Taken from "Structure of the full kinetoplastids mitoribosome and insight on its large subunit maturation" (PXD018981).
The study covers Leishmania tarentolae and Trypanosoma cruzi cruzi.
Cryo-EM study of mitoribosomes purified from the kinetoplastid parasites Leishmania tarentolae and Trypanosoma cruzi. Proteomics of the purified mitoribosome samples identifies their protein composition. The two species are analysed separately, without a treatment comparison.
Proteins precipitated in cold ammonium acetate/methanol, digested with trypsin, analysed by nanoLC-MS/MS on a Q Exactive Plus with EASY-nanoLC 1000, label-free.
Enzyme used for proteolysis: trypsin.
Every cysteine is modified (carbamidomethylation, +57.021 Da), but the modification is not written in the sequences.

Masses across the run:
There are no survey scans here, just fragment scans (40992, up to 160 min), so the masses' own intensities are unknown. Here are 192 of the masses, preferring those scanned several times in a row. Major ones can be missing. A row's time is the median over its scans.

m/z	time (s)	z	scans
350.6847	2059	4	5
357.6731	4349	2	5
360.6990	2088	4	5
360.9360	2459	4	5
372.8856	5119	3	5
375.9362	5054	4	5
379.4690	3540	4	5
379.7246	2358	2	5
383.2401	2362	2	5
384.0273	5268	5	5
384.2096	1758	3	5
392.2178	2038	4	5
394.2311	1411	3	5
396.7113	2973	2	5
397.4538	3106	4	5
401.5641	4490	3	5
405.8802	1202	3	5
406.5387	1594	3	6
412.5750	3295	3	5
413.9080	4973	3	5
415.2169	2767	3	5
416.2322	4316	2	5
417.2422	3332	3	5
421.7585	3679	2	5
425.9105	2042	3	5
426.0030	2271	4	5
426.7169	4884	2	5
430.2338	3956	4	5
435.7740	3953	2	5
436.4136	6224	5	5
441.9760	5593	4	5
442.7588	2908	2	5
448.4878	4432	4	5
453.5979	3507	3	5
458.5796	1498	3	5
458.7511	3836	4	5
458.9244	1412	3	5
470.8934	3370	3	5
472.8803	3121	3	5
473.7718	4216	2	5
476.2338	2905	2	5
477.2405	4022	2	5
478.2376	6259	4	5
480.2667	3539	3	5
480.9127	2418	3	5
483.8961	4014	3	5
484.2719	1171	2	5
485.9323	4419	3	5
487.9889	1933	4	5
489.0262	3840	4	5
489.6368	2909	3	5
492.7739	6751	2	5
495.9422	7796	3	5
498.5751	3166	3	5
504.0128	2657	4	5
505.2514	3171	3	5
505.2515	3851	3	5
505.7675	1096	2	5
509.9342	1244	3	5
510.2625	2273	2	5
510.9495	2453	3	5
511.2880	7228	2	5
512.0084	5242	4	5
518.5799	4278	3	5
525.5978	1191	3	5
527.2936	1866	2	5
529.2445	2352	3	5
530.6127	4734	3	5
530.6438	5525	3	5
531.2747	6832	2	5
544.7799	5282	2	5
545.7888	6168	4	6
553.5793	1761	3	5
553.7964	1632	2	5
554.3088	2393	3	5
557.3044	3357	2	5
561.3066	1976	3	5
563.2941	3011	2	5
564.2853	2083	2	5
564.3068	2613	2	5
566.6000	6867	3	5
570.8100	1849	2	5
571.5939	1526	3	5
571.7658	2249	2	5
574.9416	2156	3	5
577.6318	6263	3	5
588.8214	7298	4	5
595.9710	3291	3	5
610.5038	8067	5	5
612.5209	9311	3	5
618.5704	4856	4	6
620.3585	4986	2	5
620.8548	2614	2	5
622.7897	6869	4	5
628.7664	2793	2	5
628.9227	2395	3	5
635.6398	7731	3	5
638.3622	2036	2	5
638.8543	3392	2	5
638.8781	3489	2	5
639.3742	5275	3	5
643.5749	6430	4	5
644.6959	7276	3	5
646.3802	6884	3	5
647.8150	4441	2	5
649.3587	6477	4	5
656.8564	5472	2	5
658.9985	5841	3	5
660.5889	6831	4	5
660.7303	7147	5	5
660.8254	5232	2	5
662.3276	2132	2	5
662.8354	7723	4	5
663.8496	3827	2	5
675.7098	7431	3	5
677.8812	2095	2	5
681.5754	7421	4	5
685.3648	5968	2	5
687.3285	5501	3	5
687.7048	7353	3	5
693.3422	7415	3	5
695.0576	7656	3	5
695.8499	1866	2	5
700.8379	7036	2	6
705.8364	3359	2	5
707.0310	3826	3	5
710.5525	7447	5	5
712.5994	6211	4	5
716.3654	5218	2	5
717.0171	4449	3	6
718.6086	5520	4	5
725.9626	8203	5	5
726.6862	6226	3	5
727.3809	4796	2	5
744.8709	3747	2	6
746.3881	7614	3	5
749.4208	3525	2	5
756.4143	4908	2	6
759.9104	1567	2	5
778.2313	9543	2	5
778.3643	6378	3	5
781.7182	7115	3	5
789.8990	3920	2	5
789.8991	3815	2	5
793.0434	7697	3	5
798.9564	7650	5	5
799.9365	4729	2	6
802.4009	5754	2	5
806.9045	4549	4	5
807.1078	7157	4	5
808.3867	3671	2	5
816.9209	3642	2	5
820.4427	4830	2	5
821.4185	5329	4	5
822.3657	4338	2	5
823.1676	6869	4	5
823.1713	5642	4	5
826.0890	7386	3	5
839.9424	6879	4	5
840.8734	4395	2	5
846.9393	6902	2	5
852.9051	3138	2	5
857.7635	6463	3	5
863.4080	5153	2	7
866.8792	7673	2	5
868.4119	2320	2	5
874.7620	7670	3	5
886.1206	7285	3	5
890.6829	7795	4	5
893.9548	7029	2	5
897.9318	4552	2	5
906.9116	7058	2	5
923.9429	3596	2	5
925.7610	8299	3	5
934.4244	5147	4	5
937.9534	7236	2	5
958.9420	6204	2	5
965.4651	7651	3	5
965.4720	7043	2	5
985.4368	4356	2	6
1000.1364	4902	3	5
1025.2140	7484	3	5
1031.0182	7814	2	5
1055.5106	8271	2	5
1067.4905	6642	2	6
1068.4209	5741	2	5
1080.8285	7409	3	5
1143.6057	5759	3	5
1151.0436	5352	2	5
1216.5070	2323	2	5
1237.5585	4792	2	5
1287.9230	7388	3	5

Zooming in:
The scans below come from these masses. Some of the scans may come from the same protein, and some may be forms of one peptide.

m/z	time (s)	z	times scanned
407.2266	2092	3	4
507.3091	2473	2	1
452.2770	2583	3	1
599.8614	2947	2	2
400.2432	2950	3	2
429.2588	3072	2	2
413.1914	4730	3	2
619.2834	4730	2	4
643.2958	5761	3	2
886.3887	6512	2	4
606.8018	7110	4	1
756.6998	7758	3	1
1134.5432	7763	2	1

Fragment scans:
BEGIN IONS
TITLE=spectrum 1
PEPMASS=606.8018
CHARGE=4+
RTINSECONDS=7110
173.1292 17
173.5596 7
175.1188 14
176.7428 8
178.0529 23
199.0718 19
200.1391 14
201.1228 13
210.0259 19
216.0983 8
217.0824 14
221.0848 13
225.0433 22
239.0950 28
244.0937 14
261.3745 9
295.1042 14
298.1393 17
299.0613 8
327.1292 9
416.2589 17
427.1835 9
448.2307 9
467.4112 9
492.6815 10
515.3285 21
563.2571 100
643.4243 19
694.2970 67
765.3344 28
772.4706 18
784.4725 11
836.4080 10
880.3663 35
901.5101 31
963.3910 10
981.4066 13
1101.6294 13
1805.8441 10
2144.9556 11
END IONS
Leading candidate: RGYADMADTVQDTVEEKVQLR [99%]
Source protein: Uncharacterized protein (LtaPh_0305800, A0A640K7D3)
Peak annotations:
m/z 175.1188: y1+
m/z 416.2589: y3+
m/z 515.3285: y4+
m/z 643.4243: y5+
m/z 772.4706: y6+
m/z 901.5101: y7+
m/z 1101.6294: y9+
m/z 448.2307: b4+
m/z 563.2571: b5+
m/z 694.2970: b6+
m/z 765.3344: b7+
m/z 880.3663: b8+
m/z 981.4066: b9+
m/z 963.3910: b9-H2O+
m/z 173.1292: internal TV-CO
m/z 199.0718: internal DT-H2O
m/z 201.1228: internal TV
m/z 216.0983: internal QD-CO
m/z 217.0824: internal DT
m/z 244.0937: internal QD

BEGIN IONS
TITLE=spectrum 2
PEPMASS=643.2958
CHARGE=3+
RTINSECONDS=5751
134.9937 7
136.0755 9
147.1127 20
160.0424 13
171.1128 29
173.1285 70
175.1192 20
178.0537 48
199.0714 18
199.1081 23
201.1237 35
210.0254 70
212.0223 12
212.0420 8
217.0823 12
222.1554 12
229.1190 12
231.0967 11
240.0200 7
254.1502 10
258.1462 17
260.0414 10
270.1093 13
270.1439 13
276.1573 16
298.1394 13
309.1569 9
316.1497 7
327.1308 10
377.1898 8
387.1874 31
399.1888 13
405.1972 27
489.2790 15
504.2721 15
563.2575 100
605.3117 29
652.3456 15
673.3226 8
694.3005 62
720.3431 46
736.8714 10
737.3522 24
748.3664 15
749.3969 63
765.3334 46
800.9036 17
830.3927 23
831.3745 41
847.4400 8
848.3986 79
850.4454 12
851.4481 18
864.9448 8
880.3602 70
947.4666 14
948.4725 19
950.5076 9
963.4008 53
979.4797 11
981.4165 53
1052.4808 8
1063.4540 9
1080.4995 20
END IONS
Relative to scan 1, this peptide measures about 496.31 Da lighter. Shared peaks include that scan's b5+, b6+, b7+, b8+ and b9+. Shifted by that mass: scan 1's y5+ to 147.1127 (y1+ here), y6+ to 276.1573 (y2+ here), y7+ to 405.1972 (y3+ here), y9+ to 605.3117 (y5+ here).
Leading candidate: RGYADMADTVQDTVEEK [99%]
Source protein: Uncharacterized protein (LtaPh_0305800, A0A640K7D3)
Peak annotations:
m/z 147.1127: y1+
m/z 276.1573: y2+
m/z 405.1972: y3+
m/z 504.2721: y4+
m/z 605.3117: y5+
m/z 720.3431: y6+
m/z 848.3986: y7+
m/z 947.4666: y8+
m/z 377.1898: b3+
m/z 563.2575: b5+
m/z 694.3005: b6+
m/z 765.3334: b7+
m/z 880.3602: b8+
m/z 981.4165: b9+
m/z 258.1462: y2-H2O+
m/z 387.1874: y3-H2O+
m/z 830.3927: y7-H2O+
m/z 831.3745: y7-NH3+
m/z 963.4008: b9-H2O+
m/z 1063.4540: b10-NH3+
m/z 173.1285: internal TV-CO
m/z 199.0714: internal DT-H2O
m/z 201.1237: internal TV
m/z 217.0823: internal DT
m/z 229.1190: internal VE
m/z 298.1394: internal DTV-H2O
m/z 316.1497: internal DTV
m/z 136.0755: immonium Y

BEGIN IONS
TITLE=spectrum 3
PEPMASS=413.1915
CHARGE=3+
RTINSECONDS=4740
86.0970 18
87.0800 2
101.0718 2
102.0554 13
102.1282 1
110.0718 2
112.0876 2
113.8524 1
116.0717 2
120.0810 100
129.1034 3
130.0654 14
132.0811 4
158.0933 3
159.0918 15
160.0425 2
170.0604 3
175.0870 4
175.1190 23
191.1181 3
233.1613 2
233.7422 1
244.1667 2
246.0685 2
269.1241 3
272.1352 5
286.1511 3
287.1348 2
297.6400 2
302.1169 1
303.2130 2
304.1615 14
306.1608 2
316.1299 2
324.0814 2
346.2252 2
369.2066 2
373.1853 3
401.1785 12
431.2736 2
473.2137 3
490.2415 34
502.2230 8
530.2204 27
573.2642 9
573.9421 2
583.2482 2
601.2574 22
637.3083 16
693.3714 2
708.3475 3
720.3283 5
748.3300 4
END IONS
Leading candidate: RDEEAFWER [99%]
Source protein: Uncharacterized protein (LtaPh_0305800, A0A640K7D3)
Peak annotations:
m/z 175.1190: y1+
m/z 304.1615: y2+
m/z 490.2415: y3+
m/z 637.3083: y4+
m/z 708.3475: y5+
m/z 272.1352: b2+
m/z 401.1785: b3+
m/z 530.2204: b4+
m/z 601.2574: b5+
m/z 748.3300: b6+
m/z 158.0933: y1-NH3+
m/z 286.1511: y2-H2O+
m/z 287.1348: y2-NH3+
m/z 473.2137: y3-NH3+
m/z 583.2482: b5-H2O+
m/z 373.1853: a3+
m/z 502.2230: a4+
m/z 573.2642: a5+
m/z 720.3283: a6+
m/z 316.1299: internal WE
m/z 102.0554: immonium E
m/z 112.0876: immonium R-NH3
m/z 120.0810: immonium F
m/z 159.0918: immonium W

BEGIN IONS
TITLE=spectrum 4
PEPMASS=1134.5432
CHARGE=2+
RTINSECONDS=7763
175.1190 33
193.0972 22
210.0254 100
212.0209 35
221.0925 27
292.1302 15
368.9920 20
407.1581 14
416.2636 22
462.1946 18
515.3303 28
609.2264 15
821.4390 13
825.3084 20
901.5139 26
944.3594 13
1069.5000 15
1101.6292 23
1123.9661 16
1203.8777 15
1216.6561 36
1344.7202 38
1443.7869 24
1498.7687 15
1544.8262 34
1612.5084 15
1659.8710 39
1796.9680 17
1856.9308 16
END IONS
Relative to scan 1, this peptide measures about 156.11 Da lighter. Shared peaks include scan 1's y1+, y3+, y4+, y7+ and y9+. Moved by the same mass: scan 1's b4+ to 292.1302 (b3+ here), b5+ to 407.1581 (b4+ here), b7+ to 609.2264 (b6+ here), b9+ to 825.3084 (b8+ here).
Leading candidate: GYADMADTVQDTVEEKVQLR [99%]
Source protein: Uncharacterized protein (LtaPh_0305800, A0A640K7D3)
Peak annotations:
m/z 175.1190: y1+
m/z 416.2636: y3+
m/z 515.3303: y4+
m/z 901.5139: y7+
m/z 1101.6292: y9+
m/z 1216.6561: y10+
m/z 1344.7202: y11+
m/z 1443.7869: y12+
m/z 1544.8262: y13+
m/z 1659.8710: y14+
m/z 221.0925: b2+
m/z 292.1302: b3+
m/z 407.1581: b4+
m/z 609.2264: b6+
m/z 825.3084: b8+
m/z 821.4390: y14-H2O++
m/z 193.0972: a2+

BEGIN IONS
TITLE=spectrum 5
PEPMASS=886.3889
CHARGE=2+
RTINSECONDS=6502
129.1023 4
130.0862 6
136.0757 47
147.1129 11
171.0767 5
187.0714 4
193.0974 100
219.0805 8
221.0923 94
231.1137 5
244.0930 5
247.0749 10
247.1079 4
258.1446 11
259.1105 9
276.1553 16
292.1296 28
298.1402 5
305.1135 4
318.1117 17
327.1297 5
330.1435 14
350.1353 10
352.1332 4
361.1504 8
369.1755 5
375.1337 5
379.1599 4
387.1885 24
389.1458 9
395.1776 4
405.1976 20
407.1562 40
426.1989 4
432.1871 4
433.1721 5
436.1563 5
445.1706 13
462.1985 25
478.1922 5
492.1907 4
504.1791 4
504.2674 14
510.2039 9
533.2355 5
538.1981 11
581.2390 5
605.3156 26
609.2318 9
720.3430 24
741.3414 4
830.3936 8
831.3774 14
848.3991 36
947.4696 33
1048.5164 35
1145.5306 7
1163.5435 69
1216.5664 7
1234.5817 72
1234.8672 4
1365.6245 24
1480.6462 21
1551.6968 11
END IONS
Against scan 2, the neutral mass is about 156.10 Da lighter. Shared peaks include scan 2's y1+, y2+, y3+, y4+, y5+, y6+, y7+ and y8+. Moved by the same mass: scan 2's b3+ to 221.0923 (b2+ here), b5+ to 407.1562 (b4+ here), b6+ to 538.1981 (b5+ here), b7+ to 609.2318 (b6+ here).
Leading candidate: GYADMADTVQDTVEEK [99%]
Source protein: Uncharacterized protein (LtaPh_0305800, A0A640K7D3)
Peak annotations:
m/z 147.1129: y1+
m/z 276.1553: y2+
m/z 405.1976: y3+
m/z 504.2674: y4+
m/z 605.3156: y5+
m/z 720.3430: y6+
m/z 848.3991: y7+
m/z 947.4696: y8+
m/z 1048.5164: y9+
m/z 1163.5435: y10+
m/z 1234.5817: y11+
m/z 1365.6245: y12+
m/z 1480.6462: y13+
m/z 1551.6968: y14+
m/z 221.0923: b2+
m/z 292.1296: b3+
m/z 407.1562: b4+
m/z 538.1981: b5+
m/z 609.2318: b6+
m/z 129.1023: y1-H2O+
m/z 130.0862: y1-NH3+
m/z 258.1446: y2-H2O+
m/z 387.1885: y3-H2O+
m/z 830.3936: y7-H2O+
m/z 831.3774: y7-NH3+
m/z 1145.5306: y10-H2O+
m/z 1216.5664: y11-H2O+
m/z 389.1458: b4-H2O+
m/z 193.0974: a2+
m/z 379.1599: a4+
m/z 510.2039: a5+
m/z 581.2390: a6+
m/z 187.0714: internal AD
m/z 219.0805: internal DM-CO
m/z 244.0930: internal QD
m/z 247.0749: internal DM
m/z 318.1117: internal ADM
m/z 350.1353: internal YAD
m/z 136.0757: immonium Y

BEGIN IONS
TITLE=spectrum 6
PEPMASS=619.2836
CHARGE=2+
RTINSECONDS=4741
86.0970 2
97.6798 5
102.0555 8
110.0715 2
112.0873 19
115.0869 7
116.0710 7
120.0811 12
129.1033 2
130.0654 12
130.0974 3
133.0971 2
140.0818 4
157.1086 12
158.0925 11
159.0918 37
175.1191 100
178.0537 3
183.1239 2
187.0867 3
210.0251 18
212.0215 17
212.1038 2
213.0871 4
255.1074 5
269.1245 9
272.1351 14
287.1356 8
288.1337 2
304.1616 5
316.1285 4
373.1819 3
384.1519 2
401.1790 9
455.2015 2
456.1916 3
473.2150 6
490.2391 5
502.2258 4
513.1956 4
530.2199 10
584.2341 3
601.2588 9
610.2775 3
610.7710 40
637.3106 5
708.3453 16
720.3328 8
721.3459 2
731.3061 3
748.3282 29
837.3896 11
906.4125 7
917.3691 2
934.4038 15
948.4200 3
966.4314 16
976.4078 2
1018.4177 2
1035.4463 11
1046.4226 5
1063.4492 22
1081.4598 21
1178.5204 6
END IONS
Same neutral mass as scan 3, at another charge and at about the same time. Shared peaks include that scan's b4+, b5+, b6+, y1+, y2+, y3+, y4+ and y5+.
Leading candidate: RDEEAFWER [99%]
Source protein: Uncharacterized protein (LtaPh_0305800, A0A640K7D3)
Peak annotations:
m/z 175.1191: y1+
m/z 304.1616: y2+
m/z 490.2391: y3+
m/z 637.3106: y4+
m/z 708.3453: y5+
m/z 837.3896: y6+
m/z 966.4314: y7+
m/z 1081.4598: y8+
m/z 272.1351: b2+
m/z 401.1790: b3+
m/z 530.2199: b4+
m/z 601.2588: b5+
m/z 748.3282: b6+
m/z 934.4038: b7+
m/z 1063.4492: b8+
m/z 157.1086: y1-H2O+
m/z 158.0925: y1-NH3+
m/z 287.1356: y2-NH3+
m/z 473.2150: y3-NH3+
m/z 948.4200: y7-H2O+
m/z 255.1074: b2-NH3+
m/z 384.1519: b3-NH3+
m/z 513.1956: b4-NH3+
m/z 584.2341: b5-NH3+
m/z 731.3061: b6-NH3+
m/z 1046.4226: b8-NH3+
m/z 373.1819: a3+
m/z 502.2258: a4+
m/z 720.3328: a6+
m/z 906.4125: a7+
m/z 610.2775: parent-H2O++
m/z 610.7710: parent-NH3++
m/z 288.1337: internal WE-CO
m/z 316.1285: internal WE
m/z 102.0555: immonium E
m/z 112.0873: immonium R-NH3
m/z 120.0811: immonium F
m/z 159.0918: immonium W

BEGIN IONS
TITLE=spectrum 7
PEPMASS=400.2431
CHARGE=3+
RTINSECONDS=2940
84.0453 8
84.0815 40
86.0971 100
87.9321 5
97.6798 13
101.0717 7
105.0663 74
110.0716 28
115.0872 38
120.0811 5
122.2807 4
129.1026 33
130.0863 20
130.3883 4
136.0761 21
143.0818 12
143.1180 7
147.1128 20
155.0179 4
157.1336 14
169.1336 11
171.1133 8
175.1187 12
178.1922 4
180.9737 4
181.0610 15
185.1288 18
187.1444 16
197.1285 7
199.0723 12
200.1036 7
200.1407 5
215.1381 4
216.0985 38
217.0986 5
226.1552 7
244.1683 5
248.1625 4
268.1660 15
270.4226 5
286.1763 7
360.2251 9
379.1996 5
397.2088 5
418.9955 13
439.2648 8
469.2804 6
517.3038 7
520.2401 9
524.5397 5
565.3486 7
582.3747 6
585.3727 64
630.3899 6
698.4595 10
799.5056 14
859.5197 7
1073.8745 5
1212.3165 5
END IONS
Leading candidate: SQLATIPKGGVK [99%]
Source protein: Uncharacterized protein (LtaPh_0305800, A0A640K7D3)
Peak annotations:
m/z 147.1128: y1+
m/z 360.2251: y4+
m/z 585.3727: y6+
m/z 698.4595: y7+
m/z 799.5056: y8+
m/z 216.0985: b2+
m/z 129.1026: y1-H2O+
m/z 130.0863: y1-NH3+
m/z 286.1763: y3-NH3+
m/z 199.0723: b2-NH3+
m/z 439.2648: internal PKGGV
m/z 84.0453: immonium Q-NH3
m/z 84.0815: immonium K-NH3
m/z 86.0971: immonium L/I
m/z 101.0717: immonium Q

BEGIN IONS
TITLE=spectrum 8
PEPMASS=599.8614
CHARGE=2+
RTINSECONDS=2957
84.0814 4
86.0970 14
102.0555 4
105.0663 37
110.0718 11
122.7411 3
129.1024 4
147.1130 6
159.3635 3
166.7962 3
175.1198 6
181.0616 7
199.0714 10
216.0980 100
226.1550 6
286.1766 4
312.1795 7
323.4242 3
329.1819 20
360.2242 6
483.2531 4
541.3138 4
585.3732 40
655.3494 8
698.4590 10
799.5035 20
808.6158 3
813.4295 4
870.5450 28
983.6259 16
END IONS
Same neutral mass as scan 7, in a different charge state and at about the same time. Recurring here: scan 7's b2+, y1+, y4+, y6+, y7+ and y8+.
Leading candidate: SQLATIPKGGVK [99%]
Source protein: Uncharacterized protein (LtaPh_0305800, A0A640K7D3)
Peak annotations:
m/z 147.1130: y1+
m/z 360.2242: y4+
m/z 585.3732: y6+
m/z 698.4590: y7+
m/z 799.5035: y8+
m/z 870.5450: y9+
m/z 983.6259: y10+
m/z 216.0980: b2+
m/z 329.1819: b3+
m/z 129.1024: y1-H2O+
m/z 286.1766: y3-NH3+
m/z 199.0714: b2-NH3+
m/z 483.2531: b5-H2O+
m/z 226.1550: internal PK
m/z 84.0814: immonium K-NH3
m/z 86.0970: immonium L/I

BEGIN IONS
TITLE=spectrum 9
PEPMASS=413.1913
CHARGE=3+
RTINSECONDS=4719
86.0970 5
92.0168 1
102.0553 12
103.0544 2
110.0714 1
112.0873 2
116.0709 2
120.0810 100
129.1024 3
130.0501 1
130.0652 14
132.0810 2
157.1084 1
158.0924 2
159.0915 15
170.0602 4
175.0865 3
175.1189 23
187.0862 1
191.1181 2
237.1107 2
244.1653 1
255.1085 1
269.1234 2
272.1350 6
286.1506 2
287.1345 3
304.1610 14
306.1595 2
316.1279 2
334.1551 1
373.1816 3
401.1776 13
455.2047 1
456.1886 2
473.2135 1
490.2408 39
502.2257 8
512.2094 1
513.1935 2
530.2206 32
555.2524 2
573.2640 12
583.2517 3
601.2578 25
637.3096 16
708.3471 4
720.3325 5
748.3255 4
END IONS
The same neutral mass as scan 6, in a different charge state and at about the same time. Recurring here: that scan's b4+, b5+, b6+, y1+, y2+, y3+, y4+ and y5+.
Leading candidate: RDEEAFWER [99%]
Source protein: Uncharacterized protein (LtaPh_0305800, A0A640K7D3)
Peak annotations:
m/z 175.1189: y1+
m/z 304.1610: y2+
m/z 490.2408: y3+
m/z 637.3096: y4+
m/z 708.3471: y5+
m/z 272.1350: b2+
m/z 401.1776: b3+
m/z 530.2206: b4+
m/z 601.2578: b5+
m/z 748.3255: b6+
m/z 157.1084: y1-H2O+
m/z 158.0924: y1-NH3+
m/z 286.1506: y2-H2O+
m/z 287.1345: y2-NH3+
m/z 473.2135: y3-NH3+
m/z 237.1107: y3-NH3++
m/z 255.1085: b2-NH3+
m/z 512.2094: b4-H2O+
m/z 513.1935: b4-NH3+
m/z 583.2517: b5-H2O+
m/z 373.1816: a3+
m/z 502.2257: a4+
m/z 573.2640: a5+
m/z 720.3325: a6+
m/z 306.1595: internal FW-CO
m/z 316.1279: internal WE
m/z 334.1551: internal FW
m/z 102.0553: immonium E
m/z 112.0873: immonium R-NH3
m/z 120.0810: immonium F
m/z 159.0915: immonium W

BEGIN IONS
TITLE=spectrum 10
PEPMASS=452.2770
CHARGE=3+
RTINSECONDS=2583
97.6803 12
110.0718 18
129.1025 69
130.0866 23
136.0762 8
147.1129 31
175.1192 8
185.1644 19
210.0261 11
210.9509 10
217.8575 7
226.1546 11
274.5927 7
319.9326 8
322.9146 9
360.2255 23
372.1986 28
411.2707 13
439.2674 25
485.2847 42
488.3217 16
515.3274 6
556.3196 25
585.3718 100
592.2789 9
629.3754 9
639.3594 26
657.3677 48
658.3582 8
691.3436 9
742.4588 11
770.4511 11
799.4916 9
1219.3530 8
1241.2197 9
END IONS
Relative to scan 8, the neutral mass is about 156.10 Da heavier. The peaks in common include that scan's y1+, y4+ and y6+. Moved by the same mass: that scan's b2+ to 372.1986 (b3+ here), b3+ to 485.2847 (b4+ here).
Leading candidate: RSQLATIPKGGVK [99%]
Source protein: Uncharacterized protein (LtaPh_0305800, A0A640K7D3)
Peak annotations:
m/z 147.1129: y1+
m/z 360.2255: y4+
m/z 488.3217: y5+
m/z 585.3718: y6+
m/z 372.1986: b3+
m/z 485.2847: b4+
m/z 556.3196: b5+
m/z 657.3677: b6+
m/z 770.4511: b7+
m/z 129.1025: y1-H2O+
m/z 130.0866: y1-NH3+
m/z 639.3594: b6-H2O+
m/z 629.3754: a6+
m/z 742.4588: a7+
m/z 226.1546: internal PK
m/z 439.2674: internal PKGGV

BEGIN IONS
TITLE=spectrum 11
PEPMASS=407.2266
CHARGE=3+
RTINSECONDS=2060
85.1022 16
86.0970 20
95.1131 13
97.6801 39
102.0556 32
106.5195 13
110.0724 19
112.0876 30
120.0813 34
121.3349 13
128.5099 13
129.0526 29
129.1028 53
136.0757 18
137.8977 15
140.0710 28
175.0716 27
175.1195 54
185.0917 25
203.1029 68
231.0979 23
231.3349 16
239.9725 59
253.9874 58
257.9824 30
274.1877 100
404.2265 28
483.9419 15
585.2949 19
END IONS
Leading candidate: not identified

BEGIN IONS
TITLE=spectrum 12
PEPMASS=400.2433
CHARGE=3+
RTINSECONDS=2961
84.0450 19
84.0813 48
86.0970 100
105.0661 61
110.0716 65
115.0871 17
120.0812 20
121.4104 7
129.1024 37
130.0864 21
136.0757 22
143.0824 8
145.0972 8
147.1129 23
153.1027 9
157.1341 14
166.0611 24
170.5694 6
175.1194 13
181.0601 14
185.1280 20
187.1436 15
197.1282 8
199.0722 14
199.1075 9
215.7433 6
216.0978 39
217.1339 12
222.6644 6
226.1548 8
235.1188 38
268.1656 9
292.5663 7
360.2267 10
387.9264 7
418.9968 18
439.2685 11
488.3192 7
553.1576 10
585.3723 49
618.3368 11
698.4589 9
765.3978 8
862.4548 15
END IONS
The same neutral mass as scan 8, at another charge and at about the same time. Shared peaks include scan 8's b2+, y1+, y4+, y6+ and y7+.
Leading candidate: SQLATIPKGGVK [99%]
Source protein: Uncharacterized protein (LtaPh_0305800, A0A640K7D3)
Peak annotations:
m/z 147.1129: y1+
m/z 360.2267: y4+
m/z 488.3192: y5+
m/z 585.3723: y6+
m/z 698.4589: y7+
m/z 216.0978: b2+
m/z 129.1024: y1-H2O+
m/z 130.0864: y1-NH3+
m/z 199.0722: b2-NH3+
m/z 439.2685: internal PKGGV
m/z 84.0450: immonium Q-NH3
m/z 84.0813: immonium K-NH3
m/z 86.0970: immonium L/I

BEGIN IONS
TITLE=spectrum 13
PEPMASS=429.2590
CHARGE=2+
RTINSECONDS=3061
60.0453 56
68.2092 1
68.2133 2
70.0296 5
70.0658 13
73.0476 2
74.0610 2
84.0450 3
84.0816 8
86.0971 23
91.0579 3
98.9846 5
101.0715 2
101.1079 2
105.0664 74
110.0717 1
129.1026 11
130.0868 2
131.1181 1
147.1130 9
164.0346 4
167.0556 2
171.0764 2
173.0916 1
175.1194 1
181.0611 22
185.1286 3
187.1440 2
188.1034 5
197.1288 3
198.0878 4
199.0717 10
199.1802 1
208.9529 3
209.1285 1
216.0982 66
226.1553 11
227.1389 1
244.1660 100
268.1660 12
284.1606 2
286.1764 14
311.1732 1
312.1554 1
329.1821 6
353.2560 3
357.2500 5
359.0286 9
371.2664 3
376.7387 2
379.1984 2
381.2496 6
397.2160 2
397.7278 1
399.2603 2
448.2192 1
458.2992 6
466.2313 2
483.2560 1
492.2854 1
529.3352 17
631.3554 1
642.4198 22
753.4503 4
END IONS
Compared with scan 7, the neutral mass is about 341.20 Da lighter. Shared peaks include that scan's b2+ and y1+. Moved by the same mass: that scan's y6+ to 244.1660 (y2+ here), y7+ to 357.2500 (y3+ here), y8+ to 458.2992 (y4+ here).
Leading candidate: SQLATIPK [99%]
Source protein: Uncharacterized protein (LtaPh_0305800, A0A640K7D3)
Peak annotations:
m/z 147.1130: y1+
m/z 244.1660: y2+
m/z 357.2500: y3+
m/z 458.2992: y4+
m/z 529.3352: y5+
m/z 642.4198: y6+
m/z 216.0982: b2+
m/z 329.1821: b3+
m/z 129.1026: y1-H2O+
m/z 130.0868: y1-NH3+
m/z 226.1553: y2-H2O+
m/z 227.1389: y2-NH3+
m/z 753.4503: y7-NH3+
m/z 376.7387: y7-H2O++
m/z 198.0878: b2-H2O+
m/z 199.0717: b2-NH3+
m/z 311.1732: b3-H2O+
m/z 312.1554: b3-NH3+
m/z 483.2560: b5-H2O+
m/z 60.0453: a1+
m/z 188.1034: a2+
m/z 173.0916: internal AT
m/z 185.1286: internal LA
m/z 268.1660: internal LAT-H2O
m/z 286.1764: internal LAT
m/z 399.2603: internal LATI
m/z 70.0658: immonium P
m/z 74.0610: immonium T
m/z 84.0450: immonium Q-NH3
m/z 84.0816: immonium K-NH3
m/z 86.0971: immonium L/I
m/z 101.0715: immonium Q
m/z 101.1079: immonium K

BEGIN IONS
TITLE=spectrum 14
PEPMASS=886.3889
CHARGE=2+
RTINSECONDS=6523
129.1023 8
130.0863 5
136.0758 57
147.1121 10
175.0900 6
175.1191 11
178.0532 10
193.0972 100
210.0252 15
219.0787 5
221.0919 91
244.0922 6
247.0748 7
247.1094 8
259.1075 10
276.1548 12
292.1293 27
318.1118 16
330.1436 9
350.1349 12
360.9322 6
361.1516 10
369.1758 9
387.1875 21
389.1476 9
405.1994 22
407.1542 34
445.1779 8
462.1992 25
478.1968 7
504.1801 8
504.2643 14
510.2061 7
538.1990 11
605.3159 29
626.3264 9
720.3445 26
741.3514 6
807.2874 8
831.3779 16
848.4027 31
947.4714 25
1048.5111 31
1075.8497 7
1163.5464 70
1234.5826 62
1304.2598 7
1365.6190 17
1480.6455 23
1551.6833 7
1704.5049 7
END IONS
The same precursor as scan 5 and at about the same time. Recurring here: scan 5's y7+, y8+, y9+, y10+, y11+, y12+, y13+ and y14+.
Leading candidate: GYADMADTVQDTVEEK [99%]
Source protein: Uncharacterized protein (LtaPh_0305800, A0A640K7D3)
Peak annotations:
m/z 147.1121: y1+
m/z 276.1548: y2+
m/z 405.1994: y3+
m/z 504.2643: y4+
m/z 605.3159: y5+
m/z 720.3445: y6+
m/z 848.4027: y7+
m/z 947.4714: y8+
m/z 1048.5111: y9+
m/z 1163.5464: y10+
m/z 1234.5826: y11+
m/z 1365.6190: y12+
m/z 1480.6455: y13+
m/z 1551.6833: y14+
m/z 221.0919: b2+
m/z 292.1293: b3+
m/z 407.1542: b4+
m/z 538.1990: b5+
m/z 129.1023: y1-H2O+
m/z 130.0863: y1-NH3+
m/z 387.1875: y3-H2O+
m/z 831.3779: y7-NH3+
m/z 389.1476: b4-H2O+
m/z 807.2874: b8-H2O+
m/z 193.0972: a2+
m/z 219.0787: internal DM-CO
m/z 244.0922: internal QD
m/z 247.0748: internal DM
m/z 318.1118: internal ADM
m/z 350.1349: internal YAD
m/z 136.0758: immonium Y

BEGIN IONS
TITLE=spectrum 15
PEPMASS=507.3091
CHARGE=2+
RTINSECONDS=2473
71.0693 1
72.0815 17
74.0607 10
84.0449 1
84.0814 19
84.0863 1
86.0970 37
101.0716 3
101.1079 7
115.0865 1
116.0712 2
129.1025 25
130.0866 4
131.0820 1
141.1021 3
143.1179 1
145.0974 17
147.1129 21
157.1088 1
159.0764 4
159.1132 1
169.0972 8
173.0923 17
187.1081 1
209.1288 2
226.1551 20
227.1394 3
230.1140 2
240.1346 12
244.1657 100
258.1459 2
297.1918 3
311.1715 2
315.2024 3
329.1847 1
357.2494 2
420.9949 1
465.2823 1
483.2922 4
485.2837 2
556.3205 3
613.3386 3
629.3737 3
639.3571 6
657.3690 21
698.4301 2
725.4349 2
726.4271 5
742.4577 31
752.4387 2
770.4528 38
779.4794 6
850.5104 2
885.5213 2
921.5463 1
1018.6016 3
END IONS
Relative to scan 13, this peptide measures about 156.10 Da heavier. Shared peaks include scan 13's y1+, y2+ and y3+. Moved by the same mass: that scan's b3+ to 485.2837 (b4+ here).
Leading candidate: RSQLATIPK [99%]
Source protein: Uncharacterized protein (LtaPh_0305800, A0A640K7D3)
Peak annotations:
m/z 147.1129: y1+
m/z 244.1657: y2+
m/z 357.2494: y3+
m/z 485.2837: b4+
m/z 556.3205: b5+
m/z 657.3690: b6+
m/z 329.1847: b6++
m/z 770.4528: b7+
m/z 129.1025: y1-H2O+
m/z 130.0866: y1-NH3+
m/z 226.1551: y2-H2O+
m/z 227.1394: y2-NH3+
m/z 639.3571: b6-H2O+
m/z 752.4387: b7-H2O+
m/z 629.3737: a6+
m/z 742.4577: a7+
m/z 74.0607: immonium T
m/z 84.0449: immonium Q-NH3
m/z 84.0814: immonium K-NH3
m/z 86.0970: immonium L/I
m/z 101.0716: immonium Q
m/z 101.1079: immonium K
Further peaks fit a co-eluting peptide: TAVSAAPAAPAKPAPAK, charge 3, m/z 506.96; its peaks: b2+ 173.0923, y3+ 315.2024, y5+ 483.2922, y8+ 779.4794, y9+ 850.5104, y10+ 921.5463, y11+ 1018.6016

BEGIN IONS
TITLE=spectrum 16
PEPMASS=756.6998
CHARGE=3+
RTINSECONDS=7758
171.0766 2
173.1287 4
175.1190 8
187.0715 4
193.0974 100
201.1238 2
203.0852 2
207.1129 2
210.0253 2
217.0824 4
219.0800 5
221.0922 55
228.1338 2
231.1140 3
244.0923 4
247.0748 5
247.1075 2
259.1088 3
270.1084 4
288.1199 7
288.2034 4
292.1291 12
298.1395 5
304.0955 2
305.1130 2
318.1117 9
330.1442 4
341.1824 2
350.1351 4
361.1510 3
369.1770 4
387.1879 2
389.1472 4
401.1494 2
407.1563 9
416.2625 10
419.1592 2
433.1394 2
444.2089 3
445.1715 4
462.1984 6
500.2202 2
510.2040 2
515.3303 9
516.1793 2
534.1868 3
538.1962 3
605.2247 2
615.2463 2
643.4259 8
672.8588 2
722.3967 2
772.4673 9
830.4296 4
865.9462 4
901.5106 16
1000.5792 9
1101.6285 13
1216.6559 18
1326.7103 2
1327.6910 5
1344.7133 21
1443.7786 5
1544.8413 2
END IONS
The same neutral mass as scan 4, in a different charge state and at about the same time. Shared peaks include that scan's y3+, y4+, y7+, y9+, y10+, y11+, y12+ and y13+.
Leading candidate: GYADMADTVQDTVEEKVQLR [99%]
Source protein: Uncharacterized protein (LtaPh_0305800, A0A640K7D3)
Peak annotations:
m/z 175.1190: y1+
m/z 288.2034: y2+
m/z 416.2625: y3+
m/z 515.3303: y4+
m/z 643.4259: y5+
m/z 772.4673: y6+
m/z 901.5106: y7+
m/z 1000.5792: y8+
m/z 1101.6285: y9+
m/z 1216.6559: y10+
m/z 1344.7133: y11+
m/z 672.8588: y11++
m/z 1443.7786: y12+
m/z 722.3967: y12++
m/z 1544.8413: y13+
m/z 830.4296: y14++
m/z 865.9462: y15++
m/z 221.0922: b2+
m/z 292.1291: b3+
m/z 407.1563: b4+
m/z 538.1962: b5+
m/z 1326.7103: y11-H2O+
m/z 1327.6910: y11-NH3+
m/z 389.1472: b4-H2O+
m/z 193.0974: a2+
m/z 510.2040: a5+
m/z 173.1287: internal TV-CO
m/z 187.0715: internal AD
m/z 201.1238: internal TV
m/z 203.0852: internal MA
m/z 217.0824: internal DT
m/z 219.0800: internal DM-CO
m/z 228.1338: internal VQ
m/z 244.0923: internal QD
m/z 247.0748: internal DM
m/z 270.1084: internal ADT-H2O
m/z 288.1199: internal ADT
m/z 318.1117: internal ADM
m/z 350.1351: internal YAD
m/z 369.1770: internal EEK-H2O
m/z 387.1879: internal EEK
m/z 419.1592: internal MADT
m/z 433.1394: internal DMAD
m/z 444.2089: internal DTVQ

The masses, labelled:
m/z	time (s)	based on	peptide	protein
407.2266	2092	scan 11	unlabelled	-
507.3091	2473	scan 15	RSQLATIPK	Uncharacterized protein (A0A640K7D3)
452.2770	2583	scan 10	RSQLATIPKGGVK	Uncharacterized protein (A0A640K7D3)
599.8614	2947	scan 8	SQLATIPKGGVK	Uncharacterized protein (A0A640K7D3)
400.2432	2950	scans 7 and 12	SQLATIPKGGVK	Uncharacterized protein (A0A640K7D3)
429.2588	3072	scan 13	SQLATIPK	Uncharacterized protein (A0A640K7D3)
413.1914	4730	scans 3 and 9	RDEEAFWER	Uncharacterized protein (A0A640K7D3)
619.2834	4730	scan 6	RDEEAFWER	Uncharacterized protein (A0A640K7D3)
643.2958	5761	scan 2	RGYADMADTVQDTVEEK	Uncharacterized protein (A0A640K7D3)
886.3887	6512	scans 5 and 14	GYADMADTVQDTVEEK	Uncharacterized protein (A0A640K7D3)
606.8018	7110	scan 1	RGYADMADTVQDTVEEKVQLR	Uncharacterized protein (A0A640K7D3)
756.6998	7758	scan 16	GYADMADTVQDTVEEKVQLR	Uncharacterized protein (A0A640K7D3)
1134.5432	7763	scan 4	GYADMADTVQDTVEEKVQLR	Uncharacterized protein (A0A640K7D3)

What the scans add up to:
- Scans 1, 2, 3, 4, 5, 6, 7, 8, 9, 10, 12, 13, 14, 15 and 16: 9 peptides of Uncharacterized protein (LtaPh_0305800, A0A640K7D3). These scans cover residues 338-346 and 352-385 of its 388 residues.